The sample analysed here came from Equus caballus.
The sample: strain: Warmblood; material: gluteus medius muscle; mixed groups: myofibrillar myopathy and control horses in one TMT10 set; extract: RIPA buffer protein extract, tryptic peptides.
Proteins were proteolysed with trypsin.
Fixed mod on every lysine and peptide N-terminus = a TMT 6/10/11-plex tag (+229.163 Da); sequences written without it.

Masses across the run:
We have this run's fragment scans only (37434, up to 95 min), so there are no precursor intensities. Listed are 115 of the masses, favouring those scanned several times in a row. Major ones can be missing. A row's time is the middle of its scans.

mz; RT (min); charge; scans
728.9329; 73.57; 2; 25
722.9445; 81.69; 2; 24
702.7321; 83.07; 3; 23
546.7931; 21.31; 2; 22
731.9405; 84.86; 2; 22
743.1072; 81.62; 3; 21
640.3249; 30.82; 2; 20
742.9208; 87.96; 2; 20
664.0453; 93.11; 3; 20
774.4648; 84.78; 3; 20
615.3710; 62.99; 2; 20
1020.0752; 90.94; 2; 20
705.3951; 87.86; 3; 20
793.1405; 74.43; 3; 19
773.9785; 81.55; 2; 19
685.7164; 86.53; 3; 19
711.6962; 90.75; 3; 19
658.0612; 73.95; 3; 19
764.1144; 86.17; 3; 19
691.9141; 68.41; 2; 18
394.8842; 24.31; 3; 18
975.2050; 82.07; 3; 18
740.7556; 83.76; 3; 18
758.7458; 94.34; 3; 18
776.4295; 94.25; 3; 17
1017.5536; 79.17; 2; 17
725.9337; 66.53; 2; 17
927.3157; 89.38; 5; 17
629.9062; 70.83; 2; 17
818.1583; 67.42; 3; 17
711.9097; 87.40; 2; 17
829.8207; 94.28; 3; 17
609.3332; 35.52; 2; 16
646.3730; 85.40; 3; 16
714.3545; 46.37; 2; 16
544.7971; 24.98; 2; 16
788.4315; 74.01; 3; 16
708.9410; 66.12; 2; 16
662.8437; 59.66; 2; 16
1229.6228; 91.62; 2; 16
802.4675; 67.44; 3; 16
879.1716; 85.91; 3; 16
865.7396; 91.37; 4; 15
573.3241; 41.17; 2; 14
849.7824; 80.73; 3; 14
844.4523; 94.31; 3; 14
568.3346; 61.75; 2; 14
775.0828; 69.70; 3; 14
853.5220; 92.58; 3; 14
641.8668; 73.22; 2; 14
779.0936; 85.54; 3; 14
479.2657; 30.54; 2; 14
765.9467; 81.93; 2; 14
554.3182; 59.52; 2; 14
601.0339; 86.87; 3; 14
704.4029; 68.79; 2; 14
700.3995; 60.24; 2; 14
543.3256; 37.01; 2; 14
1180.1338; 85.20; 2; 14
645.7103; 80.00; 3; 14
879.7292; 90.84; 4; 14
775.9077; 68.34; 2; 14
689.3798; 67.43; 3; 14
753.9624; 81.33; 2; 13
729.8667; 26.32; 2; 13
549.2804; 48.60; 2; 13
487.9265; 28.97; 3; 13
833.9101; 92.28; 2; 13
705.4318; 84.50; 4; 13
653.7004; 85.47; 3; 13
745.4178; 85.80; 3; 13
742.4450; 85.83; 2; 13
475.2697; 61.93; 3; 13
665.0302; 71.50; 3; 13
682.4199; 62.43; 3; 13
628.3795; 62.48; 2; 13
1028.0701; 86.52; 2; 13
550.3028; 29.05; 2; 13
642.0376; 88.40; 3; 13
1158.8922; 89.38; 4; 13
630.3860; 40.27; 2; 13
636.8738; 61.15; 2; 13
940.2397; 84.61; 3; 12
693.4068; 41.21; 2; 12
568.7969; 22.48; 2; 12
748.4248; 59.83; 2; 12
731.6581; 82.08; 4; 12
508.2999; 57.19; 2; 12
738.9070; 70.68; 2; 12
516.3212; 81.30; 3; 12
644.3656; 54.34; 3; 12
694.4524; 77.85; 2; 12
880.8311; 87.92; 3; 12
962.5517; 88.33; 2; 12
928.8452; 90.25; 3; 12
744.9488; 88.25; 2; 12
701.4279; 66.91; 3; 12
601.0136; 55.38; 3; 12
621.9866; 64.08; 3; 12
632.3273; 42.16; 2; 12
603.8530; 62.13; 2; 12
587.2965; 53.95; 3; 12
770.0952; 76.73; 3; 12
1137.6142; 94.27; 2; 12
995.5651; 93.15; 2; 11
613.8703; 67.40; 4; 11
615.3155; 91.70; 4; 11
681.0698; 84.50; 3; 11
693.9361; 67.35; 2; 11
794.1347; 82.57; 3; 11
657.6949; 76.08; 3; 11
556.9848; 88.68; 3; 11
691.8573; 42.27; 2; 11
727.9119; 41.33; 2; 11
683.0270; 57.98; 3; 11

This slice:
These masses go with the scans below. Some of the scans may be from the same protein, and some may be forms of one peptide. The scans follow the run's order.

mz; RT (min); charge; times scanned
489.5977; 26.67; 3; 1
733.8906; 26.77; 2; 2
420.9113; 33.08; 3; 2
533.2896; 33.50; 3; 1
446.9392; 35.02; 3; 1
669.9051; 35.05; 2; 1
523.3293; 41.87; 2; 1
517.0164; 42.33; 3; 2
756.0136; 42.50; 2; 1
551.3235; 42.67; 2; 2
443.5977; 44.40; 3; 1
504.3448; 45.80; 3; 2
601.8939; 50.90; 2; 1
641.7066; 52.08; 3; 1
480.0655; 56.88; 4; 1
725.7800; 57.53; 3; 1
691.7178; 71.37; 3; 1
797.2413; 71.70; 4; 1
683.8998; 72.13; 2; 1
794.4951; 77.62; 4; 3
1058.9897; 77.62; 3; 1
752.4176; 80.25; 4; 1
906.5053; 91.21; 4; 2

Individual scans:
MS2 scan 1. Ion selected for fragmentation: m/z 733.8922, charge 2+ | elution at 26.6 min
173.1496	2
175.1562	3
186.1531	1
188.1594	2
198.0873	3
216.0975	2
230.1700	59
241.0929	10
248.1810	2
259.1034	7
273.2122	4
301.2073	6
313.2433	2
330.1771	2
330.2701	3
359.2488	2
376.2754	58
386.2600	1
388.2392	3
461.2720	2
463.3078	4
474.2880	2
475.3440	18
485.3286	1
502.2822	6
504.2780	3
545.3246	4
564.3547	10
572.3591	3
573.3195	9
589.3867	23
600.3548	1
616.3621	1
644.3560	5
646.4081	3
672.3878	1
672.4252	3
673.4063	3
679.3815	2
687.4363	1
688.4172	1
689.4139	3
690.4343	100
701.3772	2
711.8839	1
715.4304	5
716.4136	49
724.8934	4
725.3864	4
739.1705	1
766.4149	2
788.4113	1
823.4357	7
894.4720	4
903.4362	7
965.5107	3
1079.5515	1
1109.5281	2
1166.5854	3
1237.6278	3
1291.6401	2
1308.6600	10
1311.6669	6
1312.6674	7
Top candidate: ASNAAGSDTSK (firm, 99%)
Protein: Titin (TTN, A0A5F5PKC5)
Fragment assignments: [(198.0873, "internal-AGS-H2O"), (216.0975, "internal-AGS"), (230.1700, "tag ion"), (273.2122, "a1"), (301.2073, "b1"), (359.2488, "y1-NH3"), (376.2754, "y1"), (388.2392, "b2"), (463.3078, "y2"), (474.2880, "a3"), (502.2822, "b3"), (545.3246, "a4"), (564.3547, "y3"), (573.3195, "b4"), (616.3621, "a5"), (644.3560, "b5"), (679.3815, "y4"), (701.3772, "b6"), (724.8934, "parent-H2O(2+)"), (725.3864, "parent-NH3(2+)"), (766.4149, "y5"), (788.4113, "b7"), (823.4357, "y6"), (894.4720, "y7"), (903.4362, "b8"), (965.5107, "y8"), (1079.5515, "y9"), (1166.5854, "y10")]

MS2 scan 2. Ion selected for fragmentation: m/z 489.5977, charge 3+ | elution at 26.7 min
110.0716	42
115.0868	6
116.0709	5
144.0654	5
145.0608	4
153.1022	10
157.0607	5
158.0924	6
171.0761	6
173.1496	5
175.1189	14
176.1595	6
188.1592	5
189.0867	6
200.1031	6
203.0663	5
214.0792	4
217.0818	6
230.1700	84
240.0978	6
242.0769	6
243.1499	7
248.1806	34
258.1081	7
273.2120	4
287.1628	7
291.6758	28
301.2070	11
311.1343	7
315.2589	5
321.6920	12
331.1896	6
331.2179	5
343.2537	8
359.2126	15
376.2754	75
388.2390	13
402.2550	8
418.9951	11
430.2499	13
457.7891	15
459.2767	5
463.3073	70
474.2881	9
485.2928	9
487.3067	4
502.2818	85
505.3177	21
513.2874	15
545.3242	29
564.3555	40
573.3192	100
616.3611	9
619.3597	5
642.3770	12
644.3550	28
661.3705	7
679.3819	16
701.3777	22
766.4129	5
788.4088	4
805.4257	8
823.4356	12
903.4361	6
The same neutral mass as scan 1, in a different charge state and at about the same time. Recurring here: that scan's b7, b8, y1, y2, y3, y4, y5 and y6.
Top candidate: ASNAAGSDTSK (firm, 99%)
Protein: Titin (TTN, A0A5F5PKC5)
Fragment assignments: [(145.0608, "internal-GS"), (171.0761, "internal-TS-H2O"), (189.0867, "internal-TS"), (200.1031, "internal-AAG"), (203.0663, "internal-SD"), (217.0818, "internal-DT"), (230.1700, "tag ion"), (273.2120, "a1"), (301.2070, "b1"), (331.1896, "y4-H2O(2+)"), (376.2754, "y1"), (388.2390, "b2"), (463.3073, "y2"), (474.2881, "a3"), (502.2818, "b3"), (545.3242, "a4"), (564.3555, "y3"), (573.3192, "b4"), (616.3611, "a5"), (644.3550, "b5"), (661.3705, "y4-H2O"), (679.3819, "y4"), (701.3777, "b6"), (766.4129, "y5"), (788.4088, "b7"), (805.4257, "y6-H2O"), (823.4356, "y6"), (903.4361, "b8")]

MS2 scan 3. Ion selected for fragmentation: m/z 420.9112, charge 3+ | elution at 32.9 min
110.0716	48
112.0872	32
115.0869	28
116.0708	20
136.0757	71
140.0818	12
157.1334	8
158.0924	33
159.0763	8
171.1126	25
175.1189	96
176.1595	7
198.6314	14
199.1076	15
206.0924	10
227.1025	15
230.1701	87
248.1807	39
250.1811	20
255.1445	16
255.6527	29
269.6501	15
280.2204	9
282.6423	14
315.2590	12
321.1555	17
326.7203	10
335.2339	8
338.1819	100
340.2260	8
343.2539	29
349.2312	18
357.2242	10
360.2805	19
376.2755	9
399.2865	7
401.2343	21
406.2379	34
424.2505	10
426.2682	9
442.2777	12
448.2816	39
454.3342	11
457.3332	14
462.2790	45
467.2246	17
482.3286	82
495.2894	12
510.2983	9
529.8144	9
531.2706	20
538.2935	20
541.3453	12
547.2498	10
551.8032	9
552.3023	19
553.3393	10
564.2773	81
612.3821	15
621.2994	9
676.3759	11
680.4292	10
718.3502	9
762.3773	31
Top candidate: LRPTPEYR (firm, 99%)
Protein: Titin (TTN, A0A5F5PKC5)
Fragment assignments: [(112.0872, "immonium R-NH3"), (136.0757, "immonium Y"), (158.0924, "y1-NH3"), (171.1126, "internal-PT-CO"), (175.1189, "y1"), (199.1076, "internal-PT"), (227.1025, "internal-PE"), (230.1701, "tag ion"), (250.1811, "b2(2+)"), (282.6423, "y4(2+)"), (315.2590, "a1"), (321.1555, "y2-NH3"), (338.1819, "y2"), (340.2260, "b4-H2O(2+)"), (343.2539, "b1"), (349.2312, "b4(2+)"), (462.2790, "b6(2+)"), (467.2246, "y3"), (482.3286, "b2-NH3"), (547.2498, "y4-NH3"), (564.2773, "y4"), (680.4292, "b4-NH3"), (762.3773, "y6")]
Probable co-eluting peptide: NGHLAVVAPR, charge 3, m/z 421.59; its peaks: b2 401.2343, y4 442.2777, b3 538.2935, y5 541.3453, y6 612.3821

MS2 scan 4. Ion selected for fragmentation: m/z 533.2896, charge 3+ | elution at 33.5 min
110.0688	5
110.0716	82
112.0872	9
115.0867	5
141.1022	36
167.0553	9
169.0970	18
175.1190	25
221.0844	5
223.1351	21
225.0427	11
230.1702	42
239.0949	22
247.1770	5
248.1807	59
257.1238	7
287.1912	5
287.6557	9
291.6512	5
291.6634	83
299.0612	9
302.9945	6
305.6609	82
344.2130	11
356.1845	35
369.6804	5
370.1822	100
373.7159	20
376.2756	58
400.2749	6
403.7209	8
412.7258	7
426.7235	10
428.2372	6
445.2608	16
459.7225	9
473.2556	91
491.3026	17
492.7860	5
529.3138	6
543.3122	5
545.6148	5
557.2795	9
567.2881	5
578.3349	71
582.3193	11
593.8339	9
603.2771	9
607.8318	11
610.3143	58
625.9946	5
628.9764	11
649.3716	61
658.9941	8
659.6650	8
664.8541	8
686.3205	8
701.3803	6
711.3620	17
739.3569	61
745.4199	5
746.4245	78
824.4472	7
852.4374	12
Top candidate: NEHELPASDK (firm, 99%)
Protein: Titin (TTN, A0A5F5PKC5)
Fragment assignments: [(110.0716, "immonium H"), (141.1022, "internal-PA-CO"), (169.0970, "internal-PA"), (230.1702, "tag ion"), (305.6609, "b3(2+)"), (344.2130, "b1"), (370.1822, "b4(2+)"), (373.7159, "y5(2+)"), (376.2756, "y1"), (426.7235, "b5(2+)"), (445.2608, "a2"), (473.2556, "b2"), (491.3026, "y2"), (578.3349, "y3"), (582.3193, "a3"), (610.3143, "b3"), (649.3716, "y4"), (711.3620, "a4"), (739.3569, "b4"), (746.4245, "y5"), (824.4472, "a5"), (852.4374, "b5")]

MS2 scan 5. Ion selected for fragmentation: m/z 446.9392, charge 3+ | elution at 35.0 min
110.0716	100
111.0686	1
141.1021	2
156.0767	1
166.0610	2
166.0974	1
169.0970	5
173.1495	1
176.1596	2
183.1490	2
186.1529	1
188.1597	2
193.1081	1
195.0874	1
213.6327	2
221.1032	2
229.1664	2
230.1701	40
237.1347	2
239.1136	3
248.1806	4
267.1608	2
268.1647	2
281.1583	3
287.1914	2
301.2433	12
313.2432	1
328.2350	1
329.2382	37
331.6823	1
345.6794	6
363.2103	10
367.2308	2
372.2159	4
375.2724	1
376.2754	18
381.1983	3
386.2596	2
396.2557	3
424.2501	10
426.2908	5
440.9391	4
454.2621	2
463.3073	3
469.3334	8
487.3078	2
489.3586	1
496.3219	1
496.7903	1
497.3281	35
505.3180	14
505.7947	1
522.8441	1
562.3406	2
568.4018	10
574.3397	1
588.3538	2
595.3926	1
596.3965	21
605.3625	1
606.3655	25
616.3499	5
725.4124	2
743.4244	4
Top candidate: VPAVHTEK (firm, 99%)
Protein: Titin (TTN, A0A5F5PKC5)
Fragment assignments: [(110.0716, "immonium H"), (141.1021, "internal-PA-CO"), (169.0970, "internal-PA"), (221.1032, "internal-HT-H2O"), (230.1701, "tag ion"), (237.1347, "internal-VH"), (239.1136, "internal-HT"), (268.1647, "internal-PAV"), (301.2433, "a1"), (329.2382, "b1"), (363.2103, "y4-H2O(2+)"), (367.2308, "b5(2+)"), (372.2159, "y4(2+)"), (376.2754, "y1"), (426.2908, "b2"), (440.9391, "parent-H2O(3+)"), (469.3334, "a3"), (487.3078, "y2-H2O"), (496.7903, "y7-H2O(2+)"), (497.3281, "b3"), (505.3180, "y2"), (505.7947, "y7(2+)"), (568.4018, "a4"), (588.3538, "y3-H2O"), (596.3965, "b4"), (606.3655, "y3"), (725.4124, "y4-H2O"), (743.4244, "y4")]

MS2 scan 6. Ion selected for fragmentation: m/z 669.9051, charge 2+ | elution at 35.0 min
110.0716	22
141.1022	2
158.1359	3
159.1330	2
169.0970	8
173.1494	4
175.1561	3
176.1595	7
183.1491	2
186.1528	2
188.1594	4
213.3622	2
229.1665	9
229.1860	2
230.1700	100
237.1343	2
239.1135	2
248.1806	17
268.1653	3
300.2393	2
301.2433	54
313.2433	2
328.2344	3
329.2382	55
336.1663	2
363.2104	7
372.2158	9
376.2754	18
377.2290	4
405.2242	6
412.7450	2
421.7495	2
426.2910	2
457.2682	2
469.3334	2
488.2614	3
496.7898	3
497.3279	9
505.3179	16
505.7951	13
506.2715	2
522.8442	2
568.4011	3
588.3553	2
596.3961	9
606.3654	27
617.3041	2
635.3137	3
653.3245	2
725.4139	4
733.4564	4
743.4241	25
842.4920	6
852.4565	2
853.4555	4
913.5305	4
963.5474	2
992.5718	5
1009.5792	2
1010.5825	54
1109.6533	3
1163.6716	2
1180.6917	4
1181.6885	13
The same neutral mass as scan 5, at another charge and at about the same time. Recurring here: scan 5's b3, b4, y1, y2, y3, y4, y4(2+) and y7(2+).
Top candidate: VPAVHTEK (firm, 99%)
Protein: Titin (TTN, A0A5F5PKC5)
Fragment assignments: [(110.0716, "immonium H"), (141.1022, "internal-PA-CO"), (169.0970, "internal-PA"), (230.1700, "tag ion"), (237.1343, "internal-VH"), (239.1135, "internal-HT"), (268.1653, "internal-PAV"), (301.2433, "a1"), (329.2382, "b1"), (363.2104, "y4-H2O(2+)"), (372.2158, "y4(2+)"), (376.2754, "y1"), (405.2242, "internal-PAVH"), (412.7450, "y5-H2O(2+)"), (421.7495, "y5(2+)"), (426.2910, "b2"), (457.2682, "y6(2+)"), (469.3334, "a3"), (496.7898, "y7-H2O(2+)"), (497.3279, "b3"), (505.3179, "y2"), (505.7951, "y7(2+)"), (506.2715, "internal-PAVHT"), (568.4011, "a4"), (588.3553, "y3-H2O"), (596.3961, "b4"), (606.3654, "y3"), (635.3137, "internal-PAVHTE"), (725.4139, "y4-H2O"), (733.4564, "b5"), (743.4241, "y4"), (842.4920, "y5"), (913.5305, "y6"), (963.5474, "b7"), (992.5718, "y7-H2O"), (1010.5825, "y7")]

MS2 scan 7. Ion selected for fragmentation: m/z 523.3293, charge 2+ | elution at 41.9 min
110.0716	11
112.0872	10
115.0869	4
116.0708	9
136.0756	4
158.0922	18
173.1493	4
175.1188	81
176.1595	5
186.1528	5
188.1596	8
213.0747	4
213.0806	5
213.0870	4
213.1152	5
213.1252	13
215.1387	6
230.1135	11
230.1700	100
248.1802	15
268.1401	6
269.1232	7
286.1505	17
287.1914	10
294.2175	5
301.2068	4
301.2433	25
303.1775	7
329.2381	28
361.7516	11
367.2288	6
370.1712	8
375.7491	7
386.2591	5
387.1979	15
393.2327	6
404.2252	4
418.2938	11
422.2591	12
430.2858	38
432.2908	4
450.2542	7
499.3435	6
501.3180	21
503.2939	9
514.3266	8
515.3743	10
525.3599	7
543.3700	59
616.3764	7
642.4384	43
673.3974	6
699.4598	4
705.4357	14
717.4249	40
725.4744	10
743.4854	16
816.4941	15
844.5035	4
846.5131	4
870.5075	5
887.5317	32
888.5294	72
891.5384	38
Top candidate: VTIVTQR (firm, 99%)
Protein: Titin (TTN, A0A5F5PKC5)
Fragment assignments: [(112.0872, "immonium R-NH3"), (158.0922, "y1-NH3"), (175.1188, "y1"), (215.1387, "internal-TI"), (230.1135, "internal-TQ"), (230.1700, "tag ion"), (286.1505, "y2-NH3"), (301.2433, "a1"), (303.1775, "y2"), (329.2381, "b1"), (387.1979, "y3-NH3"), (404.2252, "y3"), (430.2858, "b2"), (503.2939, "y4"), (514.3266, "parent-H2O(2+)"), (515.3743, "a3"), (525.3599, "b3-H2O"), (543.3700, "b3"), (616.3764, "y5"), (642.4384, "b4"), (717.4249, "y6"), (725.4744, "b5-H2O"), (743.4854, "b5")]

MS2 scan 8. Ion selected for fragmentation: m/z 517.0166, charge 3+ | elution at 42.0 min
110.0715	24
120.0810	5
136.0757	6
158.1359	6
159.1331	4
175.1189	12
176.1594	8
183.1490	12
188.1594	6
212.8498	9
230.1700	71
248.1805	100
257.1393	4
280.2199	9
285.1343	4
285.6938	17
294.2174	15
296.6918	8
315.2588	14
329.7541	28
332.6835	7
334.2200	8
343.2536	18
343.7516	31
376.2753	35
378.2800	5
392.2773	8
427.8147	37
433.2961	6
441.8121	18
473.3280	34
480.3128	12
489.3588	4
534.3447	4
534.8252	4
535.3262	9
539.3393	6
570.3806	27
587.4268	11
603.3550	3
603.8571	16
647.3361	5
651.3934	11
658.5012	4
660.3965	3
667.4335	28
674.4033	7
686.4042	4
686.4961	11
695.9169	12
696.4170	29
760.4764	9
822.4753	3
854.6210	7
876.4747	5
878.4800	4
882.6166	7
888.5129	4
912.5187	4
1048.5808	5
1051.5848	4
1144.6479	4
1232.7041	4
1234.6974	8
Top candidate: KVPVPPPK (firm, 99%)
Protein: Titin (TTN, A0A5F5PKC5)
Fragment assignments: [(230.1700, "tag ion"), (285.6938, "y3(2+)"), (294.2174, "b1(2+)"), (334.2200, "y4(2+)"), (343.7516, "b2(2+)"), (376.2753, "y1"), (392.2773, "b3(2+)"), (433.2961, "b4-NH3(2+)"), (441.8121, "b4(2+)"), (473.3280, "y2"), (570.3806, "y3"), (587.4268, "b1"), (658.5012, "a2"), (667.4335, "y4"), (686.4961, "b2"), (854.6210, "a4"), (882.6166, "b4")]

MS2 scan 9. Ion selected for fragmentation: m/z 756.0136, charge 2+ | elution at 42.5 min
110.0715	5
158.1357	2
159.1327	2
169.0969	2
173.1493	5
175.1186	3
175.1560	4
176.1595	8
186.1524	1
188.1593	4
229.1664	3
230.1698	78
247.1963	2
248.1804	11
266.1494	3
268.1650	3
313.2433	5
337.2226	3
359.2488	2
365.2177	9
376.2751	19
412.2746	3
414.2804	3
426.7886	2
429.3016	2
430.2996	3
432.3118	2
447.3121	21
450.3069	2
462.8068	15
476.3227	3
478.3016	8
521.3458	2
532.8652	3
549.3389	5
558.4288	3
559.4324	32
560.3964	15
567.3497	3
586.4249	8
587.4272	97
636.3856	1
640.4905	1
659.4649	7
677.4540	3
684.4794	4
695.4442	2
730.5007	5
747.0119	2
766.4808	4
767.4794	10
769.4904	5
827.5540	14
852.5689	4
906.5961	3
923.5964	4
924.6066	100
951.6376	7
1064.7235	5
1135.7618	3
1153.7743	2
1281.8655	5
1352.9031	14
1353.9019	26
Top candidate: KPPAVIAK (firm, 99%)
Protein: Titin (TTN, A0A5F5PKC5)
Fragment assignments: [(169.0969, "internal-PA"), (230.1698, "tag ion"), (266.1494, "internal-PPA"), (268.1650, "internal-PAV"), (359.2488, "y1-NH3"), (365.2177, "internal-PPAV"), (376.2751, "y1"), (414.2804, "y6(2+)"), (426.7886, "b4(2+)"), (429.3016, "y2-H2O"), (447.3121, "y2"), (462.8068, "y7(2+)"), (476.3227, "b5(2+)"), (478.3016, "internal-PPAVI"), (532.8652, "b6(2+)"), (549.3389, "internal-PPAVIA"), (559.4324, "a1"), (560.3964, "y3"), (587.4272, "b1"), (659.4649, "y4"), (684.4794, "b2"), (730.5007, "y5"), (747.0119, "parent-H2O(2+)"), (827.5540, "y6"), (852.5689, "b4"), (924.6066, "y7"), (951.6376, "b5"), (1064.7235, "b6"), (1135.7618, "b7")]

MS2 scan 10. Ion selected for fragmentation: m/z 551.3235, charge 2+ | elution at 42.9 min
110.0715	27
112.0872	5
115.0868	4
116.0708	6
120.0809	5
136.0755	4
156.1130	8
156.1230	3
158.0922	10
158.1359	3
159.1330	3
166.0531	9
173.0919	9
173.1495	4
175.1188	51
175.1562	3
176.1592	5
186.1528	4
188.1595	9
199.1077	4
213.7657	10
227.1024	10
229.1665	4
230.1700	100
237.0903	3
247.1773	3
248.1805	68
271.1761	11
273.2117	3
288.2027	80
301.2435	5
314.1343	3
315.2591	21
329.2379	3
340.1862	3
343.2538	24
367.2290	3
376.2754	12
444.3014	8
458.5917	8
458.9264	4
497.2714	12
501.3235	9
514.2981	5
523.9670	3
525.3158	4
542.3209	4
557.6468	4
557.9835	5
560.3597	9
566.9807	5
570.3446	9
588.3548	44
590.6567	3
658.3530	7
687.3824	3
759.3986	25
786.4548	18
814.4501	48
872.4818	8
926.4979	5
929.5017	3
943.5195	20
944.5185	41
Top candidate: ITGSPEIR (firm, 99%)
Protein: Titin (TTN, A0A5F5PKC5)
Fragment assignments: [(112.0872, "immonium R-NH3"), (158.0922, "y1-NH3"), (175.1188, "y1"), (199.1077, "internal-PE-CO"), (227.1024, "internal-PE"), (230.1700, "tag ion"), (271.1761, "y2-NH3"), (288.2027, "y2"), (314.1343, "internal-SPE"), (315.2591, "a1"), (340.1862, "internal-PEI"), (343.2538, "b1"), (444.3014, "b2"), (497.2714, "y4-NH3"), (501.3235, "b3"), (514.2981, "y4"), (542.3209, "parent-H2O(2+)"), (560.3597, "a4"), (570.3446, "b4-H2O"), (588.3548, "b4"), (658.3530, "y6"), (759.3986, "y7"), (786.4548, "a6"), (814.4501, "b6")]

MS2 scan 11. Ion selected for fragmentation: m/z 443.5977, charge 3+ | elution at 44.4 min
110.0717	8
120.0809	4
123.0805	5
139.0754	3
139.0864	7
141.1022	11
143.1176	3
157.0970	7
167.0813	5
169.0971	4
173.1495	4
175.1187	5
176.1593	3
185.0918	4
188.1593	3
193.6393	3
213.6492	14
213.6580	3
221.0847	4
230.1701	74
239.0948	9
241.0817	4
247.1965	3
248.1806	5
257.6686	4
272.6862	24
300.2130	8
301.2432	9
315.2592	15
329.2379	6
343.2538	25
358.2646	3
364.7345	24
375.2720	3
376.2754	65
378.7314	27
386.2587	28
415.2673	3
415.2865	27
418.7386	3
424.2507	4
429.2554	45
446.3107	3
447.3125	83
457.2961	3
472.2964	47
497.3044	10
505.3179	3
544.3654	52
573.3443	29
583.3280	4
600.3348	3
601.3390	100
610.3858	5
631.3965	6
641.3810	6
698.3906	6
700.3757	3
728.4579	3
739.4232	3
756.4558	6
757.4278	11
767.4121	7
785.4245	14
Top candidate: IEEPSPAK (firm, 99%)
Protein: Titin (TTN, A0A5F5PKC5)
Fragment assignments: [(141.1022, "internal-PA-CO"), (157.0970, "internal-PS-CO"), (167.0813, "internal-PS-H2O"), (169.0971, "internal-PA"), (185.0918, "internal-PS"), (230.1701, "tag ion"), (272.6862, "y3(2+)"), (315.2592, "a1"), (343.2538, "b1"), (358.2646, "y1-H2O"), (376.2754, "y1"), (447.3125, "y2"), (472.2964, "b2"), (544.3654, "y3"), (573.3443, "a3"), (583.3280, "b3-H2O"), (601.3390, "b3"), (631.3965, "y4"), (698.3906, "b4"), (757.4278, "a5"), (767.4121, "b5-H2O"), (785.4245, "b5")]

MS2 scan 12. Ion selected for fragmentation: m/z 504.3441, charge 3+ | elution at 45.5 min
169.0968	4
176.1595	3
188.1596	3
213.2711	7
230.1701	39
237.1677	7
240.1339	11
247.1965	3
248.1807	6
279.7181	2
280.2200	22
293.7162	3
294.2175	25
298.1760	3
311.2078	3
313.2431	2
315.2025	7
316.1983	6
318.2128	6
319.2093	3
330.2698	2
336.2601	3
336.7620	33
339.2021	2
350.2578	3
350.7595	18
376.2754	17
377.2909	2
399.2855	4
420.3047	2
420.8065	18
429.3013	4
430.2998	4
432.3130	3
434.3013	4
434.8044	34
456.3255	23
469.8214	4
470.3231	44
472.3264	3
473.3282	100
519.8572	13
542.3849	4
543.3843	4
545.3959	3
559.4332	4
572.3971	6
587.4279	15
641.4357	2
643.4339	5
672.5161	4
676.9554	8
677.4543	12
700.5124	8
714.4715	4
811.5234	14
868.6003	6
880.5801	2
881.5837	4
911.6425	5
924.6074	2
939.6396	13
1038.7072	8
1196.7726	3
Top candidate: KLPAAVPK (firm, 99%)
Protein: Titin (TTN, A0A5F5PKC5)
Fragment assignments: [(169.0968, "internal-PA"), (230.1701, "tag ion"), (237.1677, "y2(2+)"), (240.1339, "internal-PAA"), (294.2175, "b1(2+)"), (339.2021, "internal-PAAV"), (350.7595, "b2(2+)"), (376.2754, "y1"), (399.2855, "b3(2+)"), (434.8044, "b4(2+)"), (470.3231, "b5(2+)"), (473.3282, "y2"), (519.8572, "b6(2+)"), (559.4332, "a1"), (572.3971, "y3"), (587.4279, "b1"), (643.4339, "y4"), (672.5161, "a2"), (700.5124, "b2"), (714.4715, "y5"), (811.5234, "y6"), (868.6003, "b4"), (911.6425, "a5"), (924.6074, "y7"), (939.6396, "b5"), (1038.7072, "b6")]

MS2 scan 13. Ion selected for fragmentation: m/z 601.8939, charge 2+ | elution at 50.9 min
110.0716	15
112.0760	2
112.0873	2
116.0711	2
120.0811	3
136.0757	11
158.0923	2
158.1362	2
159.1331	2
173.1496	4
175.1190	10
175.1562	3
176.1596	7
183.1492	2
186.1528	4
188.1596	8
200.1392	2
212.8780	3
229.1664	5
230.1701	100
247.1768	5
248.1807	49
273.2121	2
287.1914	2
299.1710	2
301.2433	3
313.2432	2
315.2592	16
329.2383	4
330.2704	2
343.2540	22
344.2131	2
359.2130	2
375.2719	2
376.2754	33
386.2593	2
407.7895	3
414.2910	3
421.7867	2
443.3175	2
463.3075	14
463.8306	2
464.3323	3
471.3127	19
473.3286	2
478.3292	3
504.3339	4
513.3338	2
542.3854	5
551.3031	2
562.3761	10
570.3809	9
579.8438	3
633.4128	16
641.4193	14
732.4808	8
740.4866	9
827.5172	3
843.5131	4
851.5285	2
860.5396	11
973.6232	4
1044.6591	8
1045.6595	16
Top candidate: IQVAVSK (firm, 99%)
Protein: Titin (TTN, A0A5F5PKC5)
Fragment assignments: [(230.1701, "tag ion"), (299.1710, "internal-QVA"), (315.2592, "a1"), (343.2540, "b1"), (376.2754, "y1"), (443.3175, "a2"), (463.3075, "y2"), (471.3127, "b2"), (542.3854, "a3"), (562.3761, "y3"), (570.3809, "b3"), (633.4128, "y4"), (641.4193, "b4"), (732.4808, "y5"), (740.4866, "b5"), (827.5172, "b6"), (843.5131, "y6-NH3"), (860.5396, "y6")]

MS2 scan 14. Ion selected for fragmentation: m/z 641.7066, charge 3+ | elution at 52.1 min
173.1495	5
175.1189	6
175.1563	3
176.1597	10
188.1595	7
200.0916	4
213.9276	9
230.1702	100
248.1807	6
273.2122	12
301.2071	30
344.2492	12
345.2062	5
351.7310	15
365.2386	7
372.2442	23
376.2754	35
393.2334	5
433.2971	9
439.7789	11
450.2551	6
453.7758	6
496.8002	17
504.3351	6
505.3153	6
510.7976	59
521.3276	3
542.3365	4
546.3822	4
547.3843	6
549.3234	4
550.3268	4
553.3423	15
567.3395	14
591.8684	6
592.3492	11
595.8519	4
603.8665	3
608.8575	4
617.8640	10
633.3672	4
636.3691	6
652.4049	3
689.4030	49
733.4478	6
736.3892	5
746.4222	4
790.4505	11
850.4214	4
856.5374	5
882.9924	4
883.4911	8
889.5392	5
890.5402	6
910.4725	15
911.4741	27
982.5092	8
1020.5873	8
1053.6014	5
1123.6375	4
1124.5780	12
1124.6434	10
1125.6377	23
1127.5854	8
Top candidate: KDGFNITPSEK (firm, 99%)
Protein: Titin (TTN, A0A5F5PKC5)
Fragment assignments: [(230.1702, "tag ion"), (345.2062, "y4(2+)"), (351.7310, "b2(2+)"), (376.2754, "y1"), (453.7758, "b4(2+)"), (505.3153, "y2"), (510.7976, "b5(2+)"), (567.3395, "b6(2+)"), (592.3492, "y3"), (608.8575, "b7-H2O(2+)"), (617.8640, "b7(2+)"), (689.4030, "y4"), (790.4505, "y5"), (1020.5873, "b5")]

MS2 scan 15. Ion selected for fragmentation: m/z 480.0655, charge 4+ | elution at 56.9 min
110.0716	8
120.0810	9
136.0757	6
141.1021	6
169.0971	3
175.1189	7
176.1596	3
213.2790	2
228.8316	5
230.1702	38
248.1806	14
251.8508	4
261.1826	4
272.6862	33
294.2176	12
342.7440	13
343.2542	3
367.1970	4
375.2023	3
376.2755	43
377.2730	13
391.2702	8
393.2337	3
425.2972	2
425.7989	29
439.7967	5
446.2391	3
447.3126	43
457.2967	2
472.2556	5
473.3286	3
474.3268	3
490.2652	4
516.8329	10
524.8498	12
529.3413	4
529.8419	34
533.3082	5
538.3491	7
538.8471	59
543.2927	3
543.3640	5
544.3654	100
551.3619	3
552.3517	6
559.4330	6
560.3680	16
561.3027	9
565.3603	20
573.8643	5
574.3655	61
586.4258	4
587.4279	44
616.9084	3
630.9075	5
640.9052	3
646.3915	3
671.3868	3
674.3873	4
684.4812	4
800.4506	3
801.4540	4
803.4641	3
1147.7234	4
Top candidate: KPPPPTALIPAK (firm, 99%)
Protein: Titin (TTN, A0A5F5PKC5)
Fragment assignments: [(141.1021, "internal-PA-CO"), (169.0971, "internal-PA"), (230.1702, "tag ion"), (272.6862, "y3(2+)"), (294.2176, "b1(2+)"), (342.7440, "b2(2+)"), (367.1970, "internal-PPTA"), (376.2755, "y1"), (377.2730, "y1 13C"), (391.2702, "b3(2+)"), (439.7967, "b4(2+)"), (447.3126, "y2"), (490.2652, "internal-PPPPT"), (529.8419, "b6-H2O(2+)"), (538.8471, "b6(2+)"), (544.3654, "y3"), (559.4330, "a1"), (561.3027, "internal-PPPPTA"), (565.3603, "b7-H2O(2+)"), (574.3655, "b7(2+)"), (587.4279, "b1"), (630.9075, "b8(2+)"), (684.4812, "b2"), (1147.7234, "b7")]

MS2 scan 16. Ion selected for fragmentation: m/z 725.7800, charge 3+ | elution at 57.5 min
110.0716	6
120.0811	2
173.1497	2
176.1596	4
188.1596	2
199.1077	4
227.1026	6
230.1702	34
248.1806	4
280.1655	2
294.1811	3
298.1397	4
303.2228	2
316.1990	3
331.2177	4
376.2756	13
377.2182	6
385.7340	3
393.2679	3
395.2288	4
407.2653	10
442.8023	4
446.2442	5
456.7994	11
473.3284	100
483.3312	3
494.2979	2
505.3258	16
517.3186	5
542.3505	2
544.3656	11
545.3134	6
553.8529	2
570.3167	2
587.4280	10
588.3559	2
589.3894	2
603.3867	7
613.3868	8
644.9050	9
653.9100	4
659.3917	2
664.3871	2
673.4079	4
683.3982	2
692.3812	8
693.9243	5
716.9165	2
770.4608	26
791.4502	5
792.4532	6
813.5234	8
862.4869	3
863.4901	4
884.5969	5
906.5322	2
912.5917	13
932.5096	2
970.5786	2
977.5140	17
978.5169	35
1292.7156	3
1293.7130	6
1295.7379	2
Top candidate: KPEVPPVTVPEAPK (firm, 99%)
Protein: Titin (TTN, A0A5F5PKC5)
Fragment assignments: [(199.1077, "internal-PE-CO"), (227.1026, "internal-PE"), (230.1702, "tag ion"), (294.1811, "internal-VPP"), (298.1397, "internal-PEA"), (376.2756, "y1"), (377.2182, "y5-NH3(2+)"), (385.7340, "y5(2+)"), (395.2288, "internal-PPVT"), (407.2653, "b3(2+)"), (456.7994, "b4(2+)"), (473.3284, "y2"), (494.2979, "internal-PPVTV"), (505.3258, "b5(2+)"), (544.3656, "y3"), (553.8529, "b6(2+)"), (587.4280, "b1"), (603.3867, "b7(2+)"), (644.9050, "b8-H2O(2+)"), (653.9100, "b8(2+)"), (673.4079, "y4"), (770.4608, "y5"), (813.5234, "b3"), (884.5969, "a4"), (912.5917, "b4"), (970.5786, "y7")]

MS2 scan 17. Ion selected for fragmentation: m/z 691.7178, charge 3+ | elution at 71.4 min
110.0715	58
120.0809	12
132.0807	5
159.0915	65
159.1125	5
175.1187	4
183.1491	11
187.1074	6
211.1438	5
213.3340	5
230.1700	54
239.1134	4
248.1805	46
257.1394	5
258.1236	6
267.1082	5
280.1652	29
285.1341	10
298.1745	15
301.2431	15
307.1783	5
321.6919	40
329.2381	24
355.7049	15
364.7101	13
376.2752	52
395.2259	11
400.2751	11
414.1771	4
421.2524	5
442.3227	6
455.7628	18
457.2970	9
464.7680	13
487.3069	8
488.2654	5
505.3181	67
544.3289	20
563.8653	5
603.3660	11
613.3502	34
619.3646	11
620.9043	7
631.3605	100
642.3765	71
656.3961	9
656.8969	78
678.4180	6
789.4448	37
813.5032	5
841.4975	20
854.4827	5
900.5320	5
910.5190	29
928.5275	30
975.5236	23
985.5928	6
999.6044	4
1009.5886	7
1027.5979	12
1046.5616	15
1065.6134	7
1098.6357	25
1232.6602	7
Top candidate: VAGSSPISVAWFHEK (firm, 99%)
Protein: Titin (TTN, A0A5F5PKC5)
Fragment assignments: [(110.0715, "immonium H"), (120.0809, "immonium F"), (159.0915, "immonium W"), (159.1125, "internal-SV-CO"), (183.1491, "internal-PI-CO"), (187.1074, "internal-SV"), (211.1438, "internal-PI"), (230.1700, "tag ion"), (239.1134, "internal-HE-CO"), (257.1394, "internal-FH-CO"), (258.1236, "internal-AW"), (267.1082, "internal-HE"), (280.1652, "internal-SPI-H2O"), (285.1341, "internal-FH"), (298.1745, "internal-SPI"), (301.2431, "a1"), (321.6919, "y3(2+)"), (329.2381, "b1"), (376.2752, "y1"), (395.2259, "y4(2+)"), (400.2751, "b2"), (414.1771, "internal-FHE"), (457.2970, "b3"), (487.3069, "y2-H2O"), (488.2654, "y5(2+)"), (505.3181, "y2"), (544.3289, "b4"), (603.3660, "a5"), (613.3502, "b5-H2O"), (631.3605, "b5"), (642.3765, "y3"), (789.4448, "y4"), (813.5032, "a7"), (841.4975, "b7"), (900.5320, "a8"), (910.5190, "b8-H2O"), (928.5275, "b8"), (975.5236, "y5"), (999.6044, "a9"), (1009.5886, "b9-H2O"), (1027.5979, "b9"), (1046.5616, "y6"), (1098.6357, "b10"), (1232.6602, "y8")]

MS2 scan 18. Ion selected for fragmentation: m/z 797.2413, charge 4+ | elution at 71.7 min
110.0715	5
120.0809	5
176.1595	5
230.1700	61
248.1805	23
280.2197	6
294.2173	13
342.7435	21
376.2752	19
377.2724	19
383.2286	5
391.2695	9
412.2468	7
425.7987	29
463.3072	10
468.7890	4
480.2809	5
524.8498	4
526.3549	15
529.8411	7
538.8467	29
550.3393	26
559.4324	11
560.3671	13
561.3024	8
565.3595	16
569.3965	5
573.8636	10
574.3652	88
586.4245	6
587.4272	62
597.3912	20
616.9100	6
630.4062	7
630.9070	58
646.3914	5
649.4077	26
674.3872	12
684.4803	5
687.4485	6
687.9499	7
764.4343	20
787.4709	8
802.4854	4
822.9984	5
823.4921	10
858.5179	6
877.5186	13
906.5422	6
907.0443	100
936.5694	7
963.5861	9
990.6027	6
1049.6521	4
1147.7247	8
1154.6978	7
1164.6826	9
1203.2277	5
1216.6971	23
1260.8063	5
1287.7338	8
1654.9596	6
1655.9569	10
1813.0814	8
Relative to scan 15, the neutral mass is about 1268.70 Da heavier. Recurring here: scan 15's b2, b2(2+), b3(2+), b6(2+), b7, b7(2+), b8(2+) and y1. Moved by the same mass, divided by the ion's charge: scan 15's y3 to 1813.0814 (y13 here), y3(2+) to 907.0443 (y13(2+) here).
Top candidate: KPPPPTALIPAKAPEIIDVSSK (firm, 99%)
Protein: Titin (TTN, A0A5F5PKC5)
Fragment assignments: [(230.1700, "tag ion"), (294.2173, "b1(2+)"), (342.7435, "b2(2+)"), (376.2752, "y1"), (383.2286, "internal-PTAL"), (391.2695, "b3(2+)"), (463.3072, "y2"), (480.2809, "internal-PPTAL"), (526.3549, "internal-PAK"), (529.8411, "b6-H2O(2+)"), (538.8467, "b6(2+)"), (550.3393, "y3"), (559.4324, "a1"), (561.3024, "internal-PPPPTA"), (565.3595, "b7-H2O(2+)"), (574.3652, "b7(2+)"), (587.4272, "b1"), (597.3912, "internal-PAKA"), (630.9070, "b8(2+)"), (649.4077, "y4"), (684.4803, "b2"), (687.4485, "b9(2+)"), (687.9499, "b9(2+) 13C"), (764.4343, "y5"), (802.4854, "y19(3+)"), (822.9984, "y11(2+)"), (823.4921, "internal-PAKAPE"), (858.5179, "y12(2+)"), (877.5186, "y6"), (907.0443, "y13(2+)"), (963.5861, "y14(2+)"), (990.6027, "y7"), (1147.7247, "b7"), (1154.6978, "y18(2+)"), (1203.2277, "y19(2+)"), (1216.6971, "y9"), (1260.8063, "b8"), (1287.7338, "y10"), (1813.0814, "y13")]

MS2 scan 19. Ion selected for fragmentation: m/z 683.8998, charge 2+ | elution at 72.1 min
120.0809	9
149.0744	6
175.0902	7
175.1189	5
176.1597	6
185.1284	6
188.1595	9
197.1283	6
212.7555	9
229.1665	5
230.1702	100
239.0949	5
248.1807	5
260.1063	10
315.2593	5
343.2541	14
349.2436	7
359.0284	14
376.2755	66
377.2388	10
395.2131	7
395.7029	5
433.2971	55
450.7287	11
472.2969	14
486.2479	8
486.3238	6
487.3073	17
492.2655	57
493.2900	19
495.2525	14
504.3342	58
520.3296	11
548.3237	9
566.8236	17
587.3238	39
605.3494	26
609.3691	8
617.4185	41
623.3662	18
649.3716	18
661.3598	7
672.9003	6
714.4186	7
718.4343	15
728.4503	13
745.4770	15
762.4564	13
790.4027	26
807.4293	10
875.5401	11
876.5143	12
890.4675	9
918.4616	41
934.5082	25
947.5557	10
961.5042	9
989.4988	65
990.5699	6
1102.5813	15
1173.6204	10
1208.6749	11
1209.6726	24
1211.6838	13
Top candidate: FDIITDGK (firm, 99%)
Protein: Titin (TTN, A0A5F5PKC5)
Fragment assignments: [(120.0809, "immonium F"), (230.1702, "tag ion"), (349.2436, "a1"), (376.2755, "y1"), (377.2388, "b1"), (433.2971, "y2"), (492.2655, "b2"), (548.3237, "y3"), (605.3494, "b3"), (649.3716, "y4"), (718.4343, "b4"), (762.4564, "y5"), (875.5401, "y6"), (934.5082, "b6"), (990.5699, "y7")]

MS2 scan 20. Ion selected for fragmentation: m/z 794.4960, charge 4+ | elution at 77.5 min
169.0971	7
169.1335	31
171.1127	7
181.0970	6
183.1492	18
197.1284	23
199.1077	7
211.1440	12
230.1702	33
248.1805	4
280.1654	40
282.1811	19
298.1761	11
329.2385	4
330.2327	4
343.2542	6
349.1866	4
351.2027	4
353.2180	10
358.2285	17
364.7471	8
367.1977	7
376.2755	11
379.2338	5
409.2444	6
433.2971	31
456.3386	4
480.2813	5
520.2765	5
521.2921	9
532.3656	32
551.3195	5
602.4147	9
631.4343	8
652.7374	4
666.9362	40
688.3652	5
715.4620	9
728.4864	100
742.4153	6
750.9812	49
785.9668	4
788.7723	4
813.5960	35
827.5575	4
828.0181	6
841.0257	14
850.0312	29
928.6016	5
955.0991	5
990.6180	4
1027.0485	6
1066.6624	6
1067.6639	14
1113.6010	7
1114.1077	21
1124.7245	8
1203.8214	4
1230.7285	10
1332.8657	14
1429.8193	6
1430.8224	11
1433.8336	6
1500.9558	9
Top candidate: IIKPPPVEPAPTPIAAPVTVPVVGK (firm, 99%)
Protein: Titin (TTN, A0A5F5PKC5)
Fragment assignments: [(169.0971, "internal-PA"), (169.1335, "internal-PV-CO"), (171.1127, "internal-PT-CO"), (181.0970, "internal-PT-H2O"), (183.1492, "internal-PI-CO"), (197.1284, "internal-PV"), (199.1077, "internal-PT"), (211.1440, "internal-PI"), (230.1702, "tag ion"), (280.1654, "internal-PVT-H2O"), (282.1811, "internal-PIA"), (298.1761, "internal-PVT"), (343.2542, "b1"), (353.2180, "internal-PIAA"), (364.7471, "y5(2+)"), (367.1977, "internal-PAPT"), (376.2755, "y1"), (409.2444, "internal-PTPI"), (433.2971, "y2"), (456.3386, "b2"), (480.2813, "internal-PTPIA"), (520.2765, "internal-PPPVE"), (532.3656, "y3"), (551.3195, "internal-PTPIAA"), (602.4147, "b7(2+)"), (631.4343, "y4"), (666.9362, "b8(2+)"), (715.4620, "b9(2+)"), (728.4864, "y5"), (750.9812, "b10(2+)"), (813.5960, "b3"), (827.5575, "y6"), (841.0257, "b12-H2O(2+)"), (850.0312, "b12(2+)"), (928.6016, "y7"), (955.0991, "b14(2+)"), (990.6180, "b15(2+)"), (1124.7245, "y9"), (1203.8214, "b7"), (1332.8657, "b8"), (1500.9558, "b10")]

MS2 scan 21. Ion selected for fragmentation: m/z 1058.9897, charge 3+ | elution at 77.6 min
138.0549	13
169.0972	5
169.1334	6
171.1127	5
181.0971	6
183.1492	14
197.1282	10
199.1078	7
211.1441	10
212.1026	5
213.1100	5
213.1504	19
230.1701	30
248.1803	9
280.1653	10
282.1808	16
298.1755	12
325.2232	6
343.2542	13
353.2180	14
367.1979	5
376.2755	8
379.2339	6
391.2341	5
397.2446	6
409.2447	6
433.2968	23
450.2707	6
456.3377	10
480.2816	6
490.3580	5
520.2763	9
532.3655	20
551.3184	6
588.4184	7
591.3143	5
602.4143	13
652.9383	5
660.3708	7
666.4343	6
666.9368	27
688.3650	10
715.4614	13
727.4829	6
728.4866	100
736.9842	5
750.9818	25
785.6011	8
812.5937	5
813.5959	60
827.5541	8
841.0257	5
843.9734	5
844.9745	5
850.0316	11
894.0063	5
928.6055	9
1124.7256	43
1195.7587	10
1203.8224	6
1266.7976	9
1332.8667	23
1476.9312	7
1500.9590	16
The same neutral mass as scan 20, at another charge and at about the same time. Recurring here: that scan's b12(2+), y1, y2, y3, y5, y6, y7 and y9.
Top candidate: IIKPPPVEPAPTPIAAPVTVPVVGK (firm, 99%)
Protein: Titin (TTN, A0A5F5PKC5)
Fragment assignments: [(169.0972, "internal-PA"), (169.1334, "internal-PV-CO"), (171.1127, "internal-PT-CO"), (181.0971, "internal-PT-H2O"), (183.1492, "internal-PI-CO"), (197.1282, "internal-PV"), (199.1078, "internal-PT"), (211.1441, "internal-PI"), (230.1701, "tag ion"), (280.1653, "internal-PVT-H2O"), (282.1808, "internal-PIA"), (298.1755, "internal-PVT"), (343.2542, "b1"), (353.2180, "internal-PIAA"), (367.1979, "internal-PAPT"), (376.2755, "y1"), (391.2341, "internal-PPPV"), (397.2446, "internal-PVTV"), (409.2447, "internal-PTPI"), (433.2968, "y2"), (450.2707, "internal-PIAAP"), (456.3377, "b2"), (480.2816, "internal-PTPIA"), (520.2763, "internal-PPPVE"), (532.3655, "y3"), (551.3184, "internal-PTPIAA"), (591.3143, "internal-PPVEPA"), (602.4143, "b7(2+)"), (666.9368, "b8(2+)"), (715.4614, "b9(2+)"), (728.4866, "y5"), (750.9818, "b10(2+)"), (785.6011, "a3"), (813.5959, "b3"), (827.5541, "y6"), (841.0257, "b12-H2O(2+)"), (850.0316, "b12(2+)"), (928.6055, "y7"), (1124.7256, "y9"), (1195.7587, "y10"), (1203.8224, "b7"), (1266.7976, "y11"), (1332.8667, "b8"), (1476.9312, "y13"), (1500.9590, "b10")]

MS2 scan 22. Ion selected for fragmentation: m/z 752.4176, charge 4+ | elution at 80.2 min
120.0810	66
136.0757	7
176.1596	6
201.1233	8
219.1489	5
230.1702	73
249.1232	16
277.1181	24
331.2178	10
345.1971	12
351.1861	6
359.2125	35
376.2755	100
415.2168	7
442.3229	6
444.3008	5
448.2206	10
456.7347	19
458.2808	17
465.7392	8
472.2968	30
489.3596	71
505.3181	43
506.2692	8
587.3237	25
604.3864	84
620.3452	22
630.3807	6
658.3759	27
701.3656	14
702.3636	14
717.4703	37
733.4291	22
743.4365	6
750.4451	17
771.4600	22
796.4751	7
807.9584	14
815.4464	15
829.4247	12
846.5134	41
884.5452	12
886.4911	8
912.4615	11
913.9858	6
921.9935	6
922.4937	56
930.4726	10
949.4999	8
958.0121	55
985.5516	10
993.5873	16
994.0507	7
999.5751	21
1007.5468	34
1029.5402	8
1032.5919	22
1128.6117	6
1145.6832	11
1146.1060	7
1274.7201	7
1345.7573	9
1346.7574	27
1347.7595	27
Top candidate: DIENQTVLKDNDAVFEIDIK (firm, 99%)
Protein: Titin (TTN, A0A5F5PKC5)
Fragment assignments: [(120.0810, "immonium F"), (201.1233, "internal-TV"), (230.1702, "tag ion"), (249.1232, "internal-FE-CO"), (277.1181, "internal-FE"), (345.1971, "b1"), (376.2755, "y1"), (458.2808, "b2"), (489.3596, "y2"), (587.3237, "b3"), (604.3864, "y3"), (701.3656, "b4"), (702.3636, "internal-KDND"), (717.4703, "y4"), (750.4451, "b9(2+)"), (807.9584, "b10(2+)"), (829.4247, "b5"), (846.5134, "y5"), (912.4615, "b6-H2O"), (913.9858, "b12-NH3(2+)"), (922.4937, "b12(2+)"), (930.4726, "b6"), (949.4999, "b13-NH3(2+)"), (958.0121, "b13(2+)"), (993.5873, "y6"), (1007.5468, "b14(2+)"), (1029.5402, "b7"), (1145.6832, "y8-H2O")]
Probable co-eluting peptide: ELWLIDEK, charge 2, m/z 752.44; its peaks: b2 472.2968, y2 505.3181, y3 620.3452, b3 658.3759, y4 733.4291, b4 771.4600, b5 884.5452, b6 999.5751, y6 1032.5919, b7 1128.6117

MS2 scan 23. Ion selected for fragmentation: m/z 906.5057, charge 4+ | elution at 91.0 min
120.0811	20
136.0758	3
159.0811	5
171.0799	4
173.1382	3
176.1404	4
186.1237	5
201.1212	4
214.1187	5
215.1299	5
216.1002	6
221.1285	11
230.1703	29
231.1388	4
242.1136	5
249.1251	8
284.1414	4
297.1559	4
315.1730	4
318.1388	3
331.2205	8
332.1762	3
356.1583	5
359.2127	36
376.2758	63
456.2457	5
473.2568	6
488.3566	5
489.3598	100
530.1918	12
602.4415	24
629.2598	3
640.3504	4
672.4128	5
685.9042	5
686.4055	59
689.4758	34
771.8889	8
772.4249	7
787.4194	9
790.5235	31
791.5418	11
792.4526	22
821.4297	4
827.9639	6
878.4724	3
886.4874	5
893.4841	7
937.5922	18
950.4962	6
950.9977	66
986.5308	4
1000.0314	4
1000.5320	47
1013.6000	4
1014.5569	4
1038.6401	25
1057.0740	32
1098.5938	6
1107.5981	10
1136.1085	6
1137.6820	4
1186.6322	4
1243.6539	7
Top candidate: EPPSFVQKPDAMDVLTGTNVTFTSIIK (firm, 99%)
Protein: Titin (TTN, A0A5F5PKC5)
Fragment assignments: [(120.0811, "immonium F"), (186.1237, "internal-NV-CO"), (201.1212, "internal-VT"), (214.1187, "internal-NV"), (216.1002, "internal-TN"), (221.1285, "internal-TF-CO"), (230.1703, "tag ion"), (249.1251, "internal-TF"), (331.2205, "a1"), (359.2127, "b1"), (376.2758, "y1"), (489.3598, "y2"), (530.1918, "internal-PDAMD"), (602.4415, "y3"), (629.2598, "internal-PDAMDV"), (640.3504, "b4"), (686.4055, "b8(2+)"), (689.4758, "y4"), (787.4194, "b5"), (790.5235, "y5"), (792.4526, "b10(2+)"), (827.9639, "b11(2+)"), (886.4874, "b6"), (893.4841, "b12(2+)"), (937.5922, "y6"), (950.9977, "b13(2+)"), (1000.5320, "b14(2+)"), (1038.6401, "y7"), (1057.0740, "b15(2+)"), (1098.5938, "b16-H2O(2+)"), (1107.5981, "b16(2+)"), (1136.1085, "b17(2+)"), (1186.6322, "b18(2+)"), (1243.6539, "b19(2+)")]

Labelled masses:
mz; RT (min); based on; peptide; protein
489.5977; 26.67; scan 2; ASNAAGSDTSK; TTN
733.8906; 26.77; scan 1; ASNAAGSDTSK; TTN
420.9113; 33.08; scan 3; LRPTPEYR; TTN
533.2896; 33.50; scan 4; NEHELPASDK; TTN
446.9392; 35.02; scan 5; VPAVHTEK; TTN
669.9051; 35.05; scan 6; VPAVHTEK; TTN
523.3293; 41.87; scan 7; VTIVTQR; TTN
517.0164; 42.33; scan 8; KVPVPPPK; TTN
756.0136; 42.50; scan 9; KPPAVIAK; TTN
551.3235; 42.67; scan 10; ITGSPEIR; TTN
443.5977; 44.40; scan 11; IEEPSPAK; TTN
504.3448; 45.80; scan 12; KLPAAVPK; TTN
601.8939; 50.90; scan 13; IQVAVSK; TTN
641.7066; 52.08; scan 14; KDGFNITPSEK; TTN
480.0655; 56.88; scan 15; KPPPPTALIPAK; TTN
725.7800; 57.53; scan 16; KPEVPPVTVPEAPK; TTN
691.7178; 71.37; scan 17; VAGSSPISVAWFHEK; TTN
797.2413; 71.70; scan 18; KPPPPTALIPAKAPEIIDVSSK; TTN
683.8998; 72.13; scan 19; FDIITDGK; TTN
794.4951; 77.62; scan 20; IIKPPPVEPAPTPIAAPVTVPVVGK; TTN
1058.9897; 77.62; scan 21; IIKPPPVEPAPTPIAAPVTVPVVGK; TTN
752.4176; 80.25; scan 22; DIENQTVLKDNDAVFEIDIK; TTN
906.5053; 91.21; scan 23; EPPSFVQKPDAMDVLTGTNVTFTSIIK; TTN

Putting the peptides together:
- Scans 1, 2, 3, 4, 5, 6, 7, 8, 9, 10, 11, 12, 13, 14, 15, 16, 17, 18, 19, 20, 21, 22 and 23: 20 peptides of Titin (TTN, A0A5F5PKC5). These scans cover residues 5306-5313, 5319-5328, 5682-5696, 5880-5890, 5978-5985, 7632-7658, 8279-8289, 8520-8539, 8868-8889, 9088-9095, 9129-9135, 9240-9246, 9419-9426, 9439-9446, 10690-10703, 10766-10773, 11466-11473, 11921-11945 and 12420-12427 of its 34359 residues.